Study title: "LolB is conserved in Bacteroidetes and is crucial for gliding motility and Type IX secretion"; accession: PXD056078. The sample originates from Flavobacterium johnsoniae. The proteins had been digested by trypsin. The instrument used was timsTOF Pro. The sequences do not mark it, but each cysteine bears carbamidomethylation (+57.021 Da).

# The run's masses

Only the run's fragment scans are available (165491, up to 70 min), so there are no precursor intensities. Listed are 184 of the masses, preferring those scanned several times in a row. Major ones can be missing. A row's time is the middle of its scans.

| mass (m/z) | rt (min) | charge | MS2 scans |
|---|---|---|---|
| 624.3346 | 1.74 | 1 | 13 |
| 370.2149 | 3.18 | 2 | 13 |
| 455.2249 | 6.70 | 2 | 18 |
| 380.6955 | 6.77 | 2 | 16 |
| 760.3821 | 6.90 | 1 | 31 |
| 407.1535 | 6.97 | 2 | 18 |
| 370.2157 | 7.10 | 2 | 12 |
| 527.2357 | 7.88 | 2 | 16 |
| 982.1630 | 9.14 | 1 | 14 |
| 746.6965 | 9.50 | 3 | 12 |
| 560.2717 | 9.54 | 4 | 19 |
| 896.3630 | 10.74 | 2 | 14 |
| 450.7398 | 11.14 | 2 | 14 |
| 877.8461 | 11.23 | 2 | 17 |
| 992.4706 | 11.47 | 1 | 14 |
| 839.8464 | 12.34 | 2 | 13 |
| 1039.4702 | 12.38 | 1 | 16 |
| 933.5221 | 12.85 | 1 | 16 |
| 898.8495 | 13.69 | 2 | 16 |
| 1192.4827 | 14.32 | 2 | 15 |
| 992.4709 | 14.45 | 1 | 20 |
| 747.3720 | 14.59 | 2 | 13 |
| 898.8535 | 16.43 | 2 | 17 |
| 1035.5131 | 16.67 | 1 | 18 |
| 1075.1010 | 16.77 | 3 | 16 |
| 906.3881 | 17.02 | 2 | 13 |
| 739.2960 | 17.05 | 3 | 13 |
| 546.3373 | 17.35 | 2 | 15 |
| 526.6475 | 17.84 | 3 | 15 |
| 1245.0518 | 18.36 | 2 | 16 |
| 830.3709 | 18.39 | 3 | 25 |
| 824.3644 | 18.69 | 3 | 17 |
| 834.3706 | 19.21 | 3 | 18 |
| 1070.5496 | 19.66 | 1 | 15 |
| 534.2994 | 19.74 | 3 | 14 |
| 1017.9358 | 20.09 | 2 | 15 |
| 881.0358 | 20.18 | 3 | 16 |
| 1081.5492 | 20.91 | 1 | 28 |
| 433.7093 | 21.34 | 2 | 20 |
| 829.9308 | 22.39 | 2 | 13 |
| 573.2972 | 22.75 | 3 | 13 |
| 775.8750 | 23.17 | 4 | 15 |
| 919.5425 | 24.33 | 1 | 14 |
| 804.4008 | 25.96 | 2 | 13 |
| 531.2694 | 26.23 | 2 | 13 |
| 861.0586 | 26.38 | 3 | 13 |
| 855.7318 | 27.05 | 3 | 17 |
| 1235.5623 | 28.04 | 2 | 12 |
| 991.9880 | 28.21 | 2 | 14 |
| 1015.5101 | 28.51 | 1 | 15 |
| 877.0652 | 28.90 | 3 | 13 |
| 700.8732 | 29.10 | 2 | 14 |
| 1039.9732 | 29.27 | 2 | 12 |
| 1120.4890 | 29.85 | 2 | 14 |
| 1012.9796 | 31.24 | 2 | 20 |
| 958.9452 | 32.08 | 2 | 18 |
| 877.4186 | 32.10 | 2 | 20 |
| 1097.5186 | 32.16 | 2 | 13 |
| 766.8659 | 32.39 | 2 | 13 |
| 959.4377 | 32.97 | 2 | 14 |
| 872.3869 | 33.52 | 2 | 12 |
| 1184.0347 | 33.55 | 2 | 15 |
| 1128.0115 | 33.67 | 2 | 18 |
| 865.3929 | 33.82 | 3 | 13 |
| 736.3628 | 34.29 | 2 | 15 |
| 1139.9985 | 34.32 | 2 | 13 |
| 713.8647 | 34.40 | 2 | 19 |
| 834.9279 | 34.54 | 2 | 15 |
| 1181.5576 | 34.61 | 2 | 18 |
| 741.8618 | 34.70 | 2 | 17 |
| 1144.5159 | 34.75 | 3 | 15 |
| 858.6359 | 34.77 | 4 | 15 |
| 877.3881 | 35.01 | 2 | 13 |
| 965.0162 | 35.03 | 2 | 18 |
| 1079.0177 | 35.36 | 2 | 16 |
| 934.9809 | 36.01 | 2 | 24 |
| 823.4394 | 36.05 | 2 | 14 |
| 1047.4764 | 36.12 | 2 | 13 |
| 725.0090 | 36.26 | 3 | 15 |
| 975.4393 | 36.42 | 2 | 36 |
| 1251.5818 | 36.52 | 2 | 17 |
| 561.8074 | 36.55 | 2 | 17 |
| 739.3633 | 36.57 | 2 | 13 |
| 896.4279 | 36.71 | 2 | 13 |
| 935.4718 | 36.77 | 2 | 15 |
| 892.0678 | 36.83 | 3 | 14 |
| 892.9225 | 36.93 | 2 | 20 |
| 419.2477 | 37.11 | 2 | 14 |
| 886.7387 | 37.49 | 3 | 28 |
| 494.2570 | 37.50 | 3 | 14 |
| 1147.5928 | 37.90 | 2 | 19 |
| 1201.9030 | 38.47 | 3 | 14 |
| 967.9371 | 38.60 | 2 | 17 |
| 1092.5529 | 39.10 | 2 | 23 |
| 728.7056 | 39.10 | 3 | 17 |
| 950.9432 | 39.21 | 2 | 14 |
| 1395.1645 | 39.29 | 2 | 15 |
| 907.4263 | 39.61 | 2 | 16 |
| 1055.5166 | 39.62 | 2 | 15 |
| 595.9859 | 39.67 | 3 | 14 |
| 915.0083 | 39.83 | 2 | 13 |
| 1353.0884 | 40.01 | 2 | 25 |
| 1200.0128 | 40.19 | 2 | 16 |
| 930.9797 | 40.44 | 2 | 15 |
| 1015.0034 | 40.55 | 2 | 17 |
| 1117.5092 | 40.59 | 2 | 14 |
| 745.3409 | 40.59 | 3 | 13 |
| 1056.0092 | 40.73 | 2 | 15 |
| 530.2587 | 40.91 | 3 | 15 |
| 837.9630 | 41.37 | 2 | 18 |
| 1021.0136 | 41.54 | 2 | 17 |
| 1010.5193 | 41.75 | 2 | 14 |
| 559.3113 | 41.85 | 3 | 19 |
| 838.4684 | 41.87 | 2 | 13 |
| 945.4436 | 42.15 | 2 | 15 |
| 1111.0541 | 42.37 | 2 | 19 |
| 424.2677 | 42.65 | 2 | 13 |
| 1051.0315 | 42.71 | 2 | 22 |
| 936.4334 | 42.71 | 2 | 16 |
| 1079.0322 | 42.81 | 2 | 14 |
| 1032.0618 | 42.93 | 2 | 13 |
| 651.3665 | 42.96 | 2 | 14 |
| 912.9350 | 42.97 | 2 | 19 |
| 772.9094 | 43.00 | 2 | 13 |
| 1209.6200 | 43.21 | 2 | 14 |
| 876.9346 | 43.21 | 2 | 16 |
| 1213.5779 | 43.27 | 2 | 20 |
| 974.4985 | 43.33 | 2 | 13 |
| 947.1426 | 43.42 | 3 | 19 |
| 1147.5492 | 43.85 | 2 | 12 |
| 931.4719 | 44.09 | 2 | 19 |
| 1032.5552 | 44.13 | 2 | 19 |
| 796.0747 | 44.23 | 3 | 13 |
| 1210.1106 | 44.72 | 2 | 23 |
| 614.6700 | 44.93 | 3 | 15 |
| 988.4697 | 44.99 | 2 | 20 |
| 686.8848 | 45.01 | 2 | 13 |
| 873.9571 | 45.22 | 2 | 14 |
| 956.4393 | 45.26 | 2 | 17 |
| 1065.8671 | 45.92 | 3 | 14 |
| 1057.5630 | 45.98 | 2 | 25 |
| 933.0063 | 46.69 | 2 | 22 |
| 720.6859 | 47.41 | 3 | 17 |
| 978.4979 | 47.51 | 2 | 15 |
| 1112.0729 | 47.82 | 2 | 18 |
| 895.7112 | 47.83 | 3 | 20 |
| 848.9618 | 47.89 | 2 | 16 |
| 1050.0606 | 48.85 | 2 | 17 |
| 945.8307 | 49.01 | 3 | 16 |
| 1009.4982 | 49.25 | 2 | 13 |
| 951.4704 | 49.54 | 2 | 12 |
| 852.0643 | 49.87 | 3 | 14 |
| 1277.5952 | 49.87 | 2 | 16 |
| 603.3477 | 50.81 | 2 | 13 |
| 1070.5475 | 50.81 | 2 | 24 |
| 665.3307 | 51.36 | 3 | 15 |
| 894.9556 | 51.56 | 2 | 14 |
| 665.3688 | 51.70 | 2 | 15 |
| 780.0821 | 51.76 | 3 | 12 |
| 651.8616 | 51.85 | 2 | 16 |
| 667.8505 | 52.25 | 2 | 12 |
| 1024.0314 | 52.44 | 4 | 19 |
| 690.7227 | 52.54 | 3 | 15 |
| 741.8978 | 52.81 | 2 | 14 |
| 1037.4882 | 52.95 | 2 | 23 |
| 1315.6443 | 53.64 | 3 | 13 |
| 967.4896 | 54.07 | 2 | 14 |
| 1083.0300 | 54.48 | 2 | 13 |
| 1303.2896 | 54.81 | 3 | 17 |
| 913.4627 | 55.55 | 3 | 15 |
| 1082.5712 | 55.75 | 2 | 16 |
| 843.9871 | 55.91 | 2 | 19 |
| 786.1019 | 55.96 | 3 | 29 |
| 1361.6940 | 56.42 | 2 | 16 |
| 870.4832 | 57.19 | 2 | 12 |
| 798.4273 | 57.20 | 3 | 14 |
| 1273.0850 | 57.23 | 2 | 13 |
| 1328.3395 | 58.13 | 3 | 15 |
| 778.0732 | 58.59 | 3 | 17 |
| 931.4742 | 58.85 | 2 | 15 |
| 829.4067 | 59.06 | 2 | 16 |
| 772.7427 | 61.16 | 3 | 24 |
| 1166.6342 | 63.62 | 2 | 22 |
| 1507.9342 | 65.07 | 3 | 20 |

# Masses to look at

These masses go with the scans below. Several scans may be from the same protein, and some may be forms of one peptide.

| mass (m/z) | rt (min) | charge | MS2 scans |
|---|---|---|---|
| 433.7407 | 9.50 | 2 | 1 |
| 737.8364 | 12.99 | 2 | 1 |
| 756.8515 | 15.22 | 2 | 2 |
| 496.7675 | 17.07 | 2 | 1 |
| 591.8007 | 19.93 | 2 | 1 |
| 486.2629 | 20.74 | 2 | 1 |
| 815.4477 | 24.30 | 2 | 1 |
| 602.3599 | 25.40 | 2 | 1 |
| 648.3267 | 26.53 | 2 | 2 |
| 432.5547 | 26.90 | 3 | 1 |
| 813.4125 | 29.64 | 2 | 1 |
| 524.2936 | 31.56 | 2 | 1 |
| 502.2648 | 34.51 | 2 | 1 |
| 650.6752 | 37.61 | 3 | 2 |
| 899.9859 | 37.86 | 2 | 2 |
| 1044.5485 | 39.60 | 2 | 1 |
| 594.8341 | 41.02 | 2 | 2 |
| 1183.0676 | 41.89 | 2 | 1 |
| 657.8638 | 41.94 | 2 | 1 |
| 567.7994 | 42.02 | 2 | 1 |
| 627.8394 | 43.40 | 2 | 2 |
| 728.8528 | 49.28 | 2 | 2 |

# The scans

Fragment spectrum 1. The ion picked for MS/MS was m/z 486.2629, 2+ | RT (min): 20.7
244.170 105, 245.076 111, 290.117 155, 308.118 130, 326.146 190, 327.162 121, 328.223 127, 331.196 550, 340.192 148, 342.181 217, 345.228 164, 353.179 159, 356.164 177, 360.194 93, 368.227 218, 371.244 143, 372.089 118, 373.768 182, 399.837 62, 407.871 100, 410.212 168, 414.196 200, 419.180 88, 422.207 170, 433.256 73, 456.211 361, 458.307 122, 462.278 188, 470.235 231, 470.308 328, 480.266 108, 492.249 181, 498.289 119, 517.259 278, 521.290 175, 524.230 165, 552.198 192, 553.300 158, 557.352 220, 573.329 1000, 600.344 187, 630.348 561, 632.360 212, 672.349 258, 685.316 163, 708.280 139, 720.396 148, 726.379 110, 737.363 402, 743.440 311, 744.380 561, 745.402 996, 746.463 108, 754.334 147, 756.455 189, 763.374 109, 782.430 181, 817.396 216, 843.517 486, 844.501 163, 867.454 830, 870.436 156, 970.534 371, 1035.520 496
Peptide: NLNIADSPK - very strong, 99%
Annotated peaks:
244.170 y2
331.196 y3
342.181 b3
517.259 y5
630.348 y6
726.379 y7-18
744.380 y7

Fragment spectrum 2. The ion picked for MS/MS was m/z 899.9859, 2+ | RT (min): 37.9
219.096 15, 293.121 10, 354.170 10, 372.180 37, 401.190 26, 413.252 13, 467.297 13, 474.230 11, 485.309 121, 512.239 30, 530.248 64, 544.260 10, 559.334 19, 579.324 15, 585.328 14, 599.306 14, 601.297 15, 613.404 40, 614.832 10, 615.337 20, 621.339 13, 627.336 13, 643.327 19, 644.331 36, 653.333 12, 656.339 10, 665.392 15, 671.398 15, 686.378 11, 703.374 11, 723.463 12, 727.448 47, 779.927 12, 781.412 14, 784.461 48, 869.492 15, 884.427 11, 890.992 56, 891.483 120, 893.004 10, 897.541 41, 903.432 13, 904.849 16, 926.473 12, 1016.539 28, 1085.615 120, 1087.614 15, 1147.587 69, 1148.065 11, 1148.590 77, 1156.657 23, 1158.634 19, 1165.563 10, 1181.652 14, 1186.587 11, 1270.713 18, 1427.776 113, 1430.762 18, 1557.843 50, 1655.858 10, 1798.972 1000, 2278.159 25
Peptide: ELETGIAGMLGNKPQIK - very strong, 99%
Annotated peaks:
354.170 b3-18
372.180 b3
413.252 internal LGNK
467.297 y4-18
485.309 y4
512.239 b5-18
530.248 b5
613.404 y5
615.337 a6
643.327 b6
727.448 y6
784.461 y7
884.427 b9-18
890.992 p-18^2
891.483 p-17^2
897.541 y8
1085.615 y10
1156.657 y11
1186.587 b12
1427.776 y14
1798.972 p

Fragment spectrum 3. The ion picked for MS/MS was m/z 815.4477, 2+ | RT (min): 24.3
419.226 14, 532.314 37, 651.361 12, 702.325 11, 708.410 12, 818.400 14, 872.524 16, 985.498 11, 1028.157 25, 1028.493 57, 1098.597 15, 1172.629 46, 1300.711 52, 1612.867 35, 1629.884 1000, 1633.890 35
Peptide: SEIKGENNLIIGSQK - strong, 90%
Annotated peaks:
419.226 y4
532.314 y5
872.524 y8
985.498 b9
1172.629 y11
1629.884 p

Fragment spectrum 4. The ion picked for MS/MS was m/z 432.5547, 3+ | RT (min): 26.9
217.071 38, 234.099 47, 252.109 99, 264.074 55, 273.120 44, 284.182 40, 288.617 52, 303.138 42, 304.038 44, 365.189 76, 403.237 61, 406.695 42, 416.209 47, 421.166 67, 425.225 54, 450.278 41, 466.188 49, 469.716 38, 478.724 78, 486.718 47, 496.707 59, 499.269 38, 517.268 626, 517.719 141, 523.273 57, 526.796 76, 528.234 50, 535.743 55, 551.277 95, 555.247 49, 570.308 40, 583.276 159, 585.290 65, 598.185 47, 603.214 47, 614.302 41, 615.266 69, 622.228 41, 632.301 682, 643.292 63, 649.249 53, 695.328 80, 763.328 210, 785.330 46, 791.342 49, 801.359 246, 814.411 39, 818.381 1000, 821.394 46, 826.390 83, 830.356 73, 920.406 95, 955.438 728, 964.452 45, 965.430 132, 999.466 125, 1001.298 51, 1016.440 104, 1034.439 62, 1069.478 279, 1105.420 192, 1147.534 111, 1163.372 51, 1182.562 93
Peptide: ILNHWDNLDR - very strong, 99%
Annotated peaks:
252.109 internal NH
273.120 y2-17
403.237 y3
469.716 y7-17^2
499.269 y4-18
517.268 y4
583.276 y9-17^2
615.266 y5-17
632.301 y5
801.359 y6-17
818.381 y6
955.438 y7
1069.478 y8
1182.562 y9

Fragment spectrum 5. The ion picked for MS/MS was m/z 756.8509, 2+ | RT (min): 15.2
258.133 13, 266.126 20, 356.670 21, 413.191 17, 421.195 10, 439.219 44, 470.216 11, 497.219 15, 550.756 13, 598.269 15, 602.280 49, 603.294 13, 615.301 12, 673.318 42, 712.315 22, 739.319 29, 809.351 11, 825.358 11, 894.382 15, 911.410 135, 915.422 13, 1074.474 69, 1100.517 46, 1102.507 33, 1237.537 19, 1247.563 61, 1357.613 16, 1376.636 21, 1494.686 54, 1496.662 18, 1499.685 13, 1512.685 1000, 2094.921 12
Peptide: HQFGQNQAYYEK - very strong, 99%
Annotated peaks:
266.126 b2
413.191 b3
439.219 y3
470.216 b4
550.756 y9^2
598.269 b5
602.280 y4
673.318 y5
712.315 b6
894.382 b8-17
911.410 b8
915.422 y7
1074.474 b9
1100.517 y9
1237.537 b10
1247.563 y10
1357.613 y11-18
1512.685 p

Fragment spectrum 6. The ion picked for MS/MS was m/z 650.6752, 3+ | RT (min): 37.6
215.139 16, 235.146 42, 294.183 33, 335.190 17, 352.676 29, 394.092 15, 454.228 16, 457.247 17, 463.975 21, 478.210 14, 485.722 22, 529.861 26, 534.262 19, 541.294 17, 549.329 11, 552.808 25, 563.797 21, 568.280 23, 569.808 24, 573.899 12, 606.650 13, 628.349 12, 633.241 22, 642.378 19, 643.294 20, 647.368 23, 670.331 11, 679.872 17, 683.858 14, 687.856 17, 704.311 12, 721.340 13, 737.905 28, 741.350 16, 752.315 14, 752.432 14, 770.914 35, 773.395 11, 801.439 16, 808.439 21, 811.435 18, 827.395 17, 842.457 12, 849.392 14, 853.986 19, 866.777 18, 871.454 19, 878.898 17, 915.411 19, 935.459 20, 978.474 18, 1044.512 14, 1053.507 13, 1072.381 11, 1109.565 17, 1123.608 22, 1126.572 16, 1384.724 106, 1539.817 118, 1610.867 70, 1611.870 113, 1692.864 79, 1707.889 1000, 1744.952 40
Peptide: ELPAGVEKPTQTLEYFK - strong, 90%
Annotated peaks:
215.139 a2
294.183 y2
457.247 y3
563.797 y9^2
568.280 y4-18
683.858 y11-17^2
1109.565 y9-17
1126.572 y9
1539.817 y13
1610.867 y14
1611.870 y14 13C
1707.889 y15

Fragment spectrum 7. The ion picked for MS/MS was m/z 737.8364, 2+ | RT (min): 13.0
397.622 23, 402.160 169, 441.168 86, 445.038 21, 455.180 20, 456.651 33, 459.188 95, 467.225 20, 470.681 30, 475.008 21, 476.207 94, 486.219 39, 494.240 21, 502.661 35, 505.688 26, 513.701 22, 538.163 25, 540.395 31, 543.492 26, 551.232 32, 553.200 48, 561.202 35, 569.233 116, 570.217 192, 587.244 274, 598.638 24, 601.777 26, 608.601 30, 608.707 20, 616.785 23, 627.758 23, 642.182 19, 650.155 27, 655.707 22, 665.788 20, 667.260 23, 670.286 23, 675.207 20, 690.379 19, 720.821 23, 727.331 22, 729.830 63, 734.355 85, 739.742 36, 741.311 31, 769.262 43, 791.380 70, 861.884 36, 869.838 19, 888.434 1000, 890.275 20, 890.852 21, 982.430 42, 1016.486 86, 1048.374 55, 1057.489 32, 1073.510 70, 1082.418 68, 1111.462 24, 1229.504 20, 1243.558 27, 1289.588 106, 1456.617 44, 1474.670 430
Peptide: ANSEGQPGPQNYGR - very strong, 99%
Annotated peaks:
402.160 b4
441.168 b5-18
459.188 b5
569.233 b6-18
570.217 b6-17
587.244 b6
601.777 y11^2
667.260 b7-17
734.355 y6
741.311 b8
791.380 y7
888.434 y8
1016.486 y9
1073.510 y10
1243.558 b12
1289.588 y12
1474.670 p

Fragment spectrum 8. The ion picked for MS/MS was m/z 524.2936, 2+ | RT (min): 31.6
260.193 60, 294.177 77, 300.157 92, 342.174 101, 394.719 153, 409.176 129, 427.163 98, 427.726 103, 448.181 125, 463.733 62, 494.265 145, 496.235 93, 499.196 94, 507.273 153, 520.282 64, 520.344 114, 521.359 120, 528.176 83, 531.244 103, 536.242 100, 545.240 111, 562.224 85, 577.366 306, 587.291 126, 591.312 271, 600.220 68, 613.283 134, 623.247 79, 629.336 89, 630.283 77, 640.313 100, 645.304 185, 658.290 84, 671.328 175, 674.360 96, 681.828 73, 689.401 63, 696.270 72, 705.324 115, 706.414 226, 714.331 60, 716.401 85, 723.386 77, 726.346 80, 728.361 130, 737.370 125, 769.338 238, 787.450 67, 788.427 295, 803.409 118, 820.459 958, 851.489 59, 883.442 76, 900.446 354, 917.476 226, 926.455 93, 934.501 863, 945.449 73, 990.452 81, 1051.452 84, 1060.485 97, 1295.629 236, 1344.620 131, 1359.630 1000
Peptide: INNEGFIIK - very strong, 99%
Annotated peaks:
260.193 y2
342.174 b3
448.181 internal NEGF
520.344 y4
577.366 y5
658.290 b6-17
706.414 y6
803.409 y7-17
820.459 y7
917.476 y8-17
934.501 y8

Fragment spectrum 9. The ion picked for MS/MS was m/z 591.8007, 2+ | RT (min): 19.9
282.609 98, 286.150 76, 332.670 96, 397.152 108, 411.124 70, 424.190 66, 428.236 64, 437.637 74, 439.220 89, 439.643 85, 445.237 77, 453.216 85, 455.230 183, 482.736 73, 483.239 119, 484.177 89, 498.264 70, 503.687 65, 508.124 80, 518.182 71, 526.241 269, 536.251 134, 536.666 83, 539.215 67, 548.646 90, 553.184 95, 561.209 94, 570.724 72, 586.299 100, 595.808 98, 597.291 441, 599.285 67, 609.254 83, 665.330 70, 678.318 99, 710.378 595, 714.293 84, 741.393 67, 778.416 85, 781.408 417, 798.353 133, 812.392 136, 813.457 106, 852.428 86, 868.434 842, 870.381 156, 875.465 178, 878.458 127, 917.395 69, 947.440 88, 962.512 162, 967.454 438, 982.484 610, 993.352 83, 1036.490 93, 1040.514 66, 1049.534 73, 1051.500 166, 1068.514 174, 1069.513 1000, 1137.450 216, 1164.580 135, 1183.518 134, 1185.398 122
Peptide: ISNSAIASEYK - very strong, 99%
Annotated peaks:
439.220 y3
455.230 b5-18
482.736 y9-18^2
483.239 y9-17^2
526.241 y4
597.291 y5
710.378 y6
781.408 y7
868.434 y8
982.484 y9
1036.490 b10
1051.500 y10-18
1069.513 y10

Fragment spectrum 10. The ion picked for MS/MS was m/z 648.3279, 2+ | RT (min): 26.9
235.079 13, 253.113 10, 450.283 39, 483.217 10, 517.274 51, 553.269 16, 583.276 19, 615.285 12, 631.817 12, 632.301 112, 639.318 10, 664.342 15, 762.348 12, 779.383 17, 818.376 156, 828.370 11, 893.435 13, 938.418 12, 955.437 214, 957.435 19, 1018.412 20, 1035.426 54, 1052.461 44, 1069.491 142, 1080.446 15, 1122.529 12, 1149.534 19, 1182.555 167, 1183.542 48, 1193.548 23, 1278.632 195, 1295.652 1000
Same neutral mass as scan 4, at another charge and at about the same time. Recurring here: that scan's y4, y5, y6, y7, y8 and y9.
Peptide: ILNHWDNLDR - very strong, 99%
Annotated peaks:
517.274 y4
583.276 y9-17^2
615.285 y5-17
632.301 y5
639.318 p-18^2
762.348 b6-17
779.383 b6
818.376 y6
893.435 b7
938.418 y7-17
955.437 y7
1052.461 y8-17
1069.491 y8
1182.555 y9
1295.652 p

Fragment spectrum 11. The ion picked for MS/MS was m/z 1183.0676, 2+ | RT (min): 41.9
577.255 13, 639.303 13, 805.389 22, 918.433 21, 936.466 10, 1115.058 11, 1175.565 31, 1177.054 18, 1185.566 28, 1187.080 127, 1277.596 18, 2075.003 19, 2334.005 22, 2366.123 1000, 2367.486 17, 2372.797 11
Peptide: YQEGVNQVAVMQNVWNQTEK - weak, 60%
Annotated peaks:
577.255 b5
639.303 y10^2
805.389 y6
918.433 b8
1277.596 y10

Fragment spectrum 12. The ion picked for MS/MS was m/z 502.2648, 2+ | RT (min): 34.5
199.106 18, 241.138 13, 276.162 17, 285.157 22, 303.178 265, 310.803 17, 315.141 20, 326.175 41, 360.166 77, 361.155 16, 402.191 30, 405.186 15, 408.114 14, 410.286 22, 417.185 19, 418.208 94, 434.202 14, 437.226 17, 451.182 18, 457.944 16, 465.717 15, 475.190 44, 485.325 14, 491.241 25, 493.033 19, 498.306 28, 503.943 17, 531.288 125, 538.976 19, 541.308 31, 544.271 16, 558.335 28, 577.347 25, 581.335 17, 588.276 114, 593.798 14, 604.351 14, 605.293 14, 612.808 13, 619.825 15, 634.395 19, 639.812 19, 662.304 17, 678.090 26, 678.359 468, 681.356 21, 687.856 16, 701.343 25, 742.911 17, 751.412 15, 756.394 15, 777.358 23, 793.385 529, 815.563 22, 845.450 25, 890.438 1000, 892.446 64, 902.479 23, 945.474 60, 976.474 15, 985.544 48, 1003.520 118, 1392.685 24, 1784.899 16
Peptide: LPDFIDQR - very strong, 99%
Annotated peaks:
303.178 y2
326.175 b3
418.208 y3
531.288 y4
678.359 y5
701.343 b6
793.385 y6
890.438 y7
1003.520 p

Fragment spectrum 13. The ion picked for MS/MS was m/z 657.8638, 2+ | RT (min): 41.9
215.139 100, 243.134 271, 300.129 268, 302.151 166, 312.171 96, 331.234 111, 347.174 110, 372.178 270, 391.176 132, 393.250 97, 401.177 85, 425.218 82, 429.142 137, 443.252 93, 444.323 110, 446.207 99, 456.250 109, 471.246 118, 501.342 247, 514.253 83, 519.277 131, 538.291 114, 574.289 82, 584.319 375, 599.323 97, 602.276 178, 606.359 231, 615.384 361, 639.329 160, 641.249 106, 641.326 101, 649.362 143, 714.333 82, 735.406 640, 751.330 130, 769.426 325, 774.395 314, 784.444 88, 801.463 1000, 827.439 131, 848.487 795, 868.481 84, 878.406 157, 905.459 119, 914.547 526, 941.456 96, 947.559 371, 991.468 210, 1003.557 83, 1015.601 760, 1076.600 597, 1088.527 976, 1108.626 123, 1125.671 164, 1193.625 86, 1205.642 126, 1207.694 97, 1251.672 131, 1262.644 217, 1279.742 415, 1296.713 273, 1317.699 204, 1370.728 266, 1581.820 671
Peptide: NGQTLWNGLALK - very strong, 99%
Annotated peaks:
300.129 b3
331.234 y3
401.177 b4
444.323 y4
501.342 y5
514.253 b5
615.384 y6
784.444 y7-17
801.463 y7
914.547 y8
1015.601 y9

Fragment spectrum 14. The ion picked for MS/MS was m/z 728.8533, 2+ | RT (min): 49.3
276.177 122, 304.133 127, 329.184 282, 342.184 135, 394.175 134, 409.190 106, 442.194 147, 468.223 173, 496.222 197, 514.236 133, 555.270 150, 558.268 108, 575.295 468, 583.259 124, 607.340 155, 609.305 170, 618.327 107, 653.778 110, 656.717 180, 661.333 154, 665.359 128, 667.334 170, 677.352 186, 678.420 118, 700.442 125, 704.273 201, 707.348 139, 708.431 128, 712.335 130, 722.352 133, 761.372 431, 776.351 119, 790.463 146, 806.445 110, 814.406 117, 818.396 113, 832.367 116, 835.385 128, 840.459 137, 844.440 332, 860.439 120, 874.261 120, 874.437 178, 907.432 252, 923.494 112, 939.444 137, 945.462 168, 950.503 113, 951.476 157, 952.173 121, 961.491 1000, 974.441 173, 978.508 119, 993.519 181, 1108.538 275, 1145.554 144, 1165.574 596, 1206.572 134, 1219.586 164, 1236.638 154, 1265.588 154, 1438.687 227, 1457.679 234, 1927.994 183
Peptide: GYAGFSLWNWQK - very strong, 99%
Annotated peaks:
468.223 a5
496.222 b5
558.268 y4-17
575.295 y4
583.259 b6
761.372 y5
961.491 y7
1108.538 y8
1165.574 y9
1219.586 y10-17
1236.638 y10

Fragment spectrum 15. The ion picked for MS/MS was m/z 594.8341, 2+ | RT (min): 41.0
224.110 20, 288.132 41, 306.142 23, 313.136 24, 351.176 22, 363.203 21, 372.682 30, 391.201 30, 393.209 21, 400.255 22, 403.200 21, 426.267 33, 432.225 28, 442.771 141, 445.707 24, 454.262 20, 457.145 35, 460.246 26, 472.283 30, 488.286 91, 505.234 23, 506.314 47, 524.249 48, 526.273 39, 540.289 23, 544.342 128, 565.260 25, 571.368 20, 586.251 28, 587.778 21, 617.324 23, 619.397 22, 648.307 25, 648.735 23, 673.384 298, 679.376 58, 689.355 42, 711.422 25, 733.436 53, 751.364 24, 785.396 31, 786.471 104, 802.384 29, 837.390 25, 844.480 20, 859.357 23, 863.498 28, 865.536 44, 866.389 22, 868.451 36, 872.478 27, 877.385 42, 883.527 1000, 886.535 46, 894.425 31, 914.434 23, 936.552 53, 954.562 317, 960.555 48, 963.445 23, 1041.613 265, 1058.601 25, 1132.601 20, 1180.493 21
Peptide: FSAPIEIGNLK - very strong, 99%
Annotated peaks:
288.132 b3-18
306.142 b3
403.200 b4
544.342 y5
673.384 y6
786.471 y7
883.527 y8
936.552 y9-18
954.562 y9
1041.613 y10

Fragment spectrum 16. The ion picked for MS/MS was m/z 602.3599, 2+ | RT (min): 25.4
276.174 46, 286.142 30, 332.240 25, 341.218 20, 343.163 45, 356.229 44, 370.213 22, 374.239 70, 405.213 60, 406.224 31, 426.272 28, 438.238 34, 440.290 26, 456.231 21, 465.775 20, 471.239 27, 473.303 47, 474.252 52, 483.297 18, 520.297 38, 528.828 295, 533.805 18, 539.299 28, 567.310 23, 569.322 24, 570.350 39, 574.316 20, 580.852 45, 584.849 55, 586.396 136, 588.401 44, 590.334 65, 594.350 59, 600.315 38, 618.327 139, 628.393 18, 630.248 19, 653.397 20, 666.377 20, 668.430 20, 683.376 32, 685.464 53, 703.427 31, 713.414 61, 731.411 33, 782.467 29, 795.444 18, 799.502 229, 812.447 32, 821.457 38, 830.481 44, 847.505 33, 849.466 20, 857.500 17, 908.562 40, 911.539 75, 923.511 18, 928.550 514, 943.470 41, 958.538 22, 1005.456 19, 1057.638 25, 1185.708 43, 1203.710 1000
Peptide: FKENVIVQVK - very strong, 99%
Annotated peaks:
276.174 b2
341.218 internal IVQ
343.163 internal ENV
356.229 y3-18
374.239 y3
405.213 b3
426.272 internal NVIV
440.290 internal VIVQ
473.303 y4
520.297 b9-18^2
528.828 y9^2
586.396 y5
590.334 a5
600.315 b5-18
618.327 b5
668.430 y6-17
685.464 y6
731.411 b6
799.502 y7
830.481 b7
928.550 y8
958.538 b8
1203.710 p

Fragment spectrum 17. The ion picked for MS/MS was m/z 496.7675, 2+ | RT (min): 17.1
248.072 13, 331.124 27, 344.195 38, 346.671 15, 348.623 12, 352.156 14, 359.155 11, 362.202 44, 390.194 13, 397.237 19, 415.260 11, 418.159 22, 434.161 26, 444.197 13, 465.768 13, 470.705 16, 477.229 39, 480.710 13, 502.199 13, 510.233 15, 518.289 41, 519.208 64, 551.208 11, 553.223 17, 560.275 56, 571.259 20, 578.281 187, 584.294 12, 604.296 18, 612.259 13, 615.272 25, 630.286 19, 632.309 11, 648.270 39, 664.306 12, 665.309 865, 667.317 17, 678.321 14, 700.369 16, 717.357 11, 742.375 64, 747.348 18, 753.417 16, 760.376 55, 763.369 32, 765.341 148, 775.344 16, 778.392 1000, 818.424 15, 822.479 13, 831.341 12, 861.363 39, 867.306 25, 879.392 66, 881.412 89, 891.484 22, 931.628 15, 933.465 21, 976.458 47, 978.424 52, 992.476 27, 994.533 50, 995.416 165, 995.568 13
Peptide: TLISTDNTK - very strong, 99%
Annotated peaks:
331.124 internal TDN
344.195 y3-18
362.202 y3
397.237 b4-18
415.260 b4
418.159 internal STDN
477.229 y4
560.275 y5-18
578.281 y5
665.309 y6
760.376 y7-18
778.392 y7
891.484 y8

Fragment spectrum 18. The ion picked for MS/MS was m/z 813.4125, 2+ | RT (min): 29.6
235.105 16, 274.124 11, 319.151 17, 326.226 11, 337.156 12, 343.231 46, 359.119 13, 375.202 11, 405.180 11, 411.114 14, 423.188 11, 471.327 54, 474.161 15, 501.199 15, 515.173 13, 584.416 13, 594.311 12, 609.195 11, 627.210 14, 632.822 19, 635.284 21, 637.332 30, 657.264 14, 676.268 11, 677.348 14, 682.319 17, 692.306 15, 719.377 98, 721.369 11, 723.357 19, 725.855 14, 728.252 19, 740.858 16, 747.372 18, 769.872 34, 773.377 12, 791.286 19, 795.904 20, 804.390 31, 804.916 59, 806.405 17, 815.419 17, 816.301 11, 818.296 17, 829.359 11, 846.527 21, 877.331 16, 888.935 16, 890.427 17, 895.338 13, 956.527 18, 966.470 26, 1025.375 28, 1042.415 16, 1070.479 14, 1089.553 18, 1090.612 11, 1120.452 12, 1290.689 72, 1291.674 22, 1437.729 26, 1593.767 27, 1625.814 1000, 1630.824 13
Peptide: STFSNDENFIKPVK - very strong, 99%
Annotated peaks:
343.231 y3
405.180 b4-18
423.188 b4
471.327 y4
584.416 y5
637.332 y11-17^2
682.319 b12-17^2
719.377 y12^2
877.331 b8-18
895.338 b8
1025.375 b9-17
1042.415 b9
1290.689 y11
1437.729 y12
1625.814 p

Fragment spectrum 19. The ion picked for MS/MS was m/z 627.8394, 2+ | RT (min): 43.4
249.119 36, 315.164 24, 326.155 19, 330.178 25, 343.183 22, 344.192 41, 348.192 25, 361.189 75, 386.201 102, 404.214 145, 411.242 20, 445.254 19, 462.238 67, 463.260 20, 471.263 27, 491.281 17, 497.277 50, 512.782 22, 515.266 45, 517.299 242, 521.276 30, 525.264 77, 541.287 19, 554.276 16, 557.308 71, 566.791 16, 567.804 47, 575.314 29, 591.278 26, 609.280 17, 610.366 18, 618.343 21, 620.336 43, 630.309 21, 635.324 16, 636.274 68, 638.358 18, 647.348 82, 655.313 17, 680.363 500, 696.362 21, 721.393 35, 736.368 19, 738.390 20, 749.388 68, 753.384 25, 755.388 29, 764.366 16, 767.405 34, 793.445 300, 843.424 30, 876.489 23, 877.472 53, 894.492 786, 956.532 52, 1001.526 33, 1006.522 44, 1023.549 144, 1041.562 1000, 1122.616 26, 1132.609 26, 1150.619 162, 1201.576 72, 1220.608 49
Peptide: NVFTLYLEQK - very strong, 99%
Annotated peaks:
348.192 internal VFT
361.189 b3
386.201 y3-18
404.214 y3
462.238 b4
517.299 y4
557.308 b5-18
575.314 b5
680.363 y5
738.390 b6
793.445 y6
876.489 y7-18
877.472 y7-17
894.492 y7
1023.549 y8-18
1041.562 y8
1122.616 y9-18

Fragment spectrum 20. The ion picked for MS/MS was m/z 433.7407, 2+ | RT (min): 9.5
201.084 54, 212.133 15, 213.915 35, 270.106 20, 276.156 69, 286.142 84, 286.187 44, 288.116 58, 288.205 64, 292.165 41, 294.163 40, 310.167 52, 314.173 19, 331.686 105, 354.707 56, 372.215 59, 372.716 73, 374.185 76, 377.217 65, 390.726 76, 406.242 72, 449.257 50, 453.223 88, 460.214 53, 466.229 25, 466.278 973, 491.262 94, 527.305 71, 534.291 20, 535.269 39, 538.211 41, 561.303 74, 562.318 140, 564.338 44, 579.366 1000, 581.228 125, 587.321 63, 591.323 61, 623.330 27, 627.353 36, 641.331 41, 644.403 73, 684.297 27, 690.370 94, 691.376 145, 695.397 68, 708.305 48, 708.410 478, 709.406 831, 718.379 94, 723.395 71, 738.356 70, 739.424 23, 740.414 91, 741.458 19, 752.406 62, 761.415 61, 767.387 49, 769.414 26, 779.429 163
Peptide: SAEIYKR - strong, 90%
Annotated peaks:
270.106 b3-18
286.187 y2-17
288.116 b3
292.165 internal YK
314.173 internal AEI
354.707 y5^2
449.257 y3-17
466.278 y3
534.291 internal EIYK
579.366 y4
691.376 y5-17
708.410 y5
779.429 y6

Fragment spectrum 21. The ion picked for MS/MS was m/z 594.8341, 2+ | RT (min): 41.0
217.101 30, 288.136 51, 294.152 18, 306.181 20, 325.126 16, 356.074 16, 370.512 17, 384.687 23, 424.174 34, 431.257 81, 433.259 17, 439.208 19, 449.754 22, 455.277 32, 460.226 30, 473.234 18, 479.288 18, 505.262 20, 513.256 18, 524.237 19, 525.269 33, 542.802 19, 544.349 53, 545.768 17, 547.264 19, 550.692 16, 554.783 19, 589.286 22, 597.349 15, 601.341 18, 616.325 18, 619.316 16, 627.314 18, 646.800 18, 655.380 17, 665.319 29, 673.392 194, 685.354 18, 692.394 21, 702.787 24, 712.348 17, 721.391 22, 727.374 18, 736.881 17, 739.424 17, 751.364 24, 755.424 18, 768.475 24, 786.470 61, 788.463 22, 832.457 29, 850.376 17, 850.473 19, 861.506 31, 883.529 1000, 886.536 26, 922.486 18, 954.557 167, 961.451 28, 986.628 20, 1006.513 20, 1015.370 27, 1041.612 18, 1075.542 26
Same precursor as scan 15 and at about the same time. Recurring here: that scan's y5, y6, y7, y8, y9 and y10.
Peptide: FSAPIEIGNLK - very strong, 99%
Annotated peaks:
217.101 b2-18
288.136 b3-18
431.257 y4
433.259 y8-18^2
544.349 y5
627.314 b6-18
655.380 y6-18
673.392 y6
768.475 y7-18
786.470 y7
883.529 y8
954.557 y9
1041.612 y10

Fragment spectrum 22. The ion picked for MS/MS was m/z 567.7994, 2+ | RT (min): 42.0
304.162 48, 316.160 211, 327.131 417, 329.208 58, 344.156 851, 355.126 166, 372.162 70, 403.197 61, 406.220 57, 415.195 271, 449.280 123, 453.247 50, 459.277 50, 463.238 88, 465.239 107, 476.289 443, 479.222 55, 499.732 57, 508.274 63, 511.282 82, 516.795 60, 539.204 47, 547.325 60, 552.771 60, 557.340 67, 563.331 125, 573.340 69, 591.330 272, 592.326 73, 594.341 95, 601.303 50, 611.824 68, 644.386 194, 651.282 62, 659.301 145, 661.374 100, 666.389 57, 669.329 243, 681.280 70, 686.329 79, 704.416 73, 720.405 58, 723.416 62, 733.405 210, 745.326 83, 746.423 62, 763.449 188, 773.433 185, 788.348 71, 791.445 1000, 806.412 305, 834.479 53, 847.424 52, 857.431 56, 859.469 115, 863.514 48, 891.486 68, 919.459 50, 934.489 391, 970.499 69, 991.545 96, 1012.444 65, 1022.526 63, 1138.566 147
Peptide: SLKFPFAPGNG - very strong, 99%
Annotated peaks:
327.131 y4-17
344.156 y4
415.195 y5
463.238 internal FPFA
476.289 b4
573.340 b5
720.405 b6
763.449 a7
773.433 b7-18
791.445 b7
934.489 y9

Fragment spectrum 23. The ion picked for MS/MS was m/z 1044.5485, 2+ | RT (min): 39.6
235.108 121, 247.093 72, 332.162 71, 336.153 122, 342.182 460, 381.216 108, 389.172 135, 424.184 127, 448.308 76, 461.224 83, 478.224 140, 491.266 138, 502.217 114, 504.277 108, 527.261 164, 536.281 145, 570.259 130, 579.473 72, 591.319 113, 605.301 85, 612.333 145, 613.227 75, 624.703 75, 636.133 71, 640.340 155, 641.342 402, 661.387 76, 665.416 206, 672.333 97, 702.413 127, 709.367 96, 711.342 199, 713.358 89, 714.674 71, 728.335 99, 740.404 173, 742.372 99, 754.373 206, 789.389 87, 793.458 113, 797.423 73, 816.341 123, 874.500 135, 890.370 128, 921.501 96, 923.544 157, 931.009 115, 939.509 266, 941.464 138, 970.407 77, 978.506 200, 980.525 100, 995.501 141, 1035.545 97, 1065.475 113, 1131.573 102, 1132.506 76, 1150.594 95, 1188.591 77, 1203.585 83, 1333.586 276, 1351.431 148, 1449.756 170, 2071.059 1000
Peptide: NNIQGIVSLGNSETSQISVK - strong, 90%
Annotated peaks:
342.182 b3
527.261 b5
640.340 b6
661.387 y6
921.501 b9-18
939.509 b9
978.506 y9
1035.545 p-18^2
1131.573 y11-18
Likely also present: YTAYAALSNACLYEGTYR [z=2] - b3 336.153, b5 570.259, b7 754.373, y9 1132.506, y11 1333.586

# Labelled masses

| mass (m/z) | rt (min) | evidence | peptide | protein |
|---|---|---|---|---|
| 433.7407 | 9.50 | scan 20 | SAEIYKR | Xylan alpha-1,2-glucuronidase (A5FIE2) |
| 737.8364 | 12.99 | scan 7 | ANSEGQPGPQNYGR | Xylan alpha-1,2-glucuronidase (A5FIE2) |
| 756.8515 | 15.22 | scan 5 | HQFGQNQAYYEK | Ferric uptake regulation protein (A0A1M5PTG4) |
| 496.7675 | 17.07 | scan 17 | TLISTDNTK | Ferric uptake regulation protein (A0A1M5PTG4) |
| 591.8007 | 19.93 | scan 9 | ISNSAIASEYK | Xylan alpha-1,2-glucuronidase (A5FIE2) |
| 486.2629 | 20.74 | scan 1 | NLNIADSPK | Xylan alpha-1,2-glucuronidase (A5FIE2) |
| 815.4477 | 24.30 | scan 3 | SEIKGENNLIIGSQK | Xylan alpha-1,2-glucuronidase (A5FIE2) |
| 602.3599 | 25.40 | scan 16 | FKENVIVQVK | Xylan alpha-1,2-glucuronidase (A5FIE2) |
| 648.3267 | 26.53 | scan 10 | ILNHWDNLDR | Xylan alpha-1,2-glucuronidase (A5FIE2) |
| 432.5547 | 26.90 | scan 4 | ILNHWDNLDR | Xylan alpha-1,2-glucuronidase (A5FIE2) |
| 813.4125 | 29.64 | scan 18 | STFSNDENFIKPVK | Xylan alpha-1,2-glucuronidase (A5FIE2) |
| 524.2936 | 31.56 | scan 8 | INNEGFIIK | Xylan alpha-1,2-glucuronidase (A5FIE2) |
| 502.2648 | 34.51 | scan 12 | LPDFIDQR | Xylan alpha-1,2-glucuronidase (A5FIE2) |
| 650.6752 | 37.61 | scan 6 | ELPAGVEKPTQTLEYFK | Xylan alpha-1,2-glucuronidase (A5FIE2) |
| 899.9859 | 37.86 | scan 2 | ELETGIAGMLGNKPQIK | Xylan alpha-1,2-glucuronidase (A5FIE2) |
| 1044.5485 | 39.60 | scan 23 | NNIQGIVSLGNSETSQISVK | Xylan alpha-1,2-glucuronidase (A5FIE2) |
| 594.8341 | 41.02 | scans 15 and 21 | FSAPIEIGNLK | Xylan alpha-1,2-glucuronidase (A5FIE2) |
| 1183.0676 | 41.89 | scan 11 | YQEGVNQVAVMQNVWNQTEK (uncertain) | Xylan alpha-1,2-glucuronidase (A5FIE2), if the peptide is right |
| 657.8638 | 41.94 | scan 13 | NGQTLWNGLALK | Xylan alpha-1,2-glucuronidase (A5FIE2) |
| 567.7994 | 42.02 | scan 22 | SLKFPFAPGNG | Xylan alpha-1,2-glucuronidase (A5FIE2) |
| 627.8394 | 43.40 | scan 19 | NVFTLYLEQK | Ferric uptake regulation protein (A0A1M5PTG4) |
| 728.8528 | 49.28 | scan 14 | GYAGFSLWNWQK | Xylan alpha-1,2-glucuronidase (A5FIE2) |

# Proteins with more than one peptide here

- Scans 1, 2, 3, 4, 6, 7, 8, 9, 10, 12, 13, 14, 15, 16, 18, 20, 21, 22 and 23: 17 peptides of Xylan alpha-1,2-glucuronidase (Fjoh_1993, A5FIE2). These scans cover residues 32-94, 111-119, 158-166, 171-180, 185-204, 260-270, 287-293, 304-317, 367-376, 503-516, 620-631 and 690-717 of its 717 residues. Scan 11 may belong here too.
- Scans 5, 17 and 19: 3 peptides of Ferric uptake regulation protein (SAMN05444388_10640, A0A1M5PTG4). These scans cover residues 2-10, 17-26 and 85-96 of its 152 residues.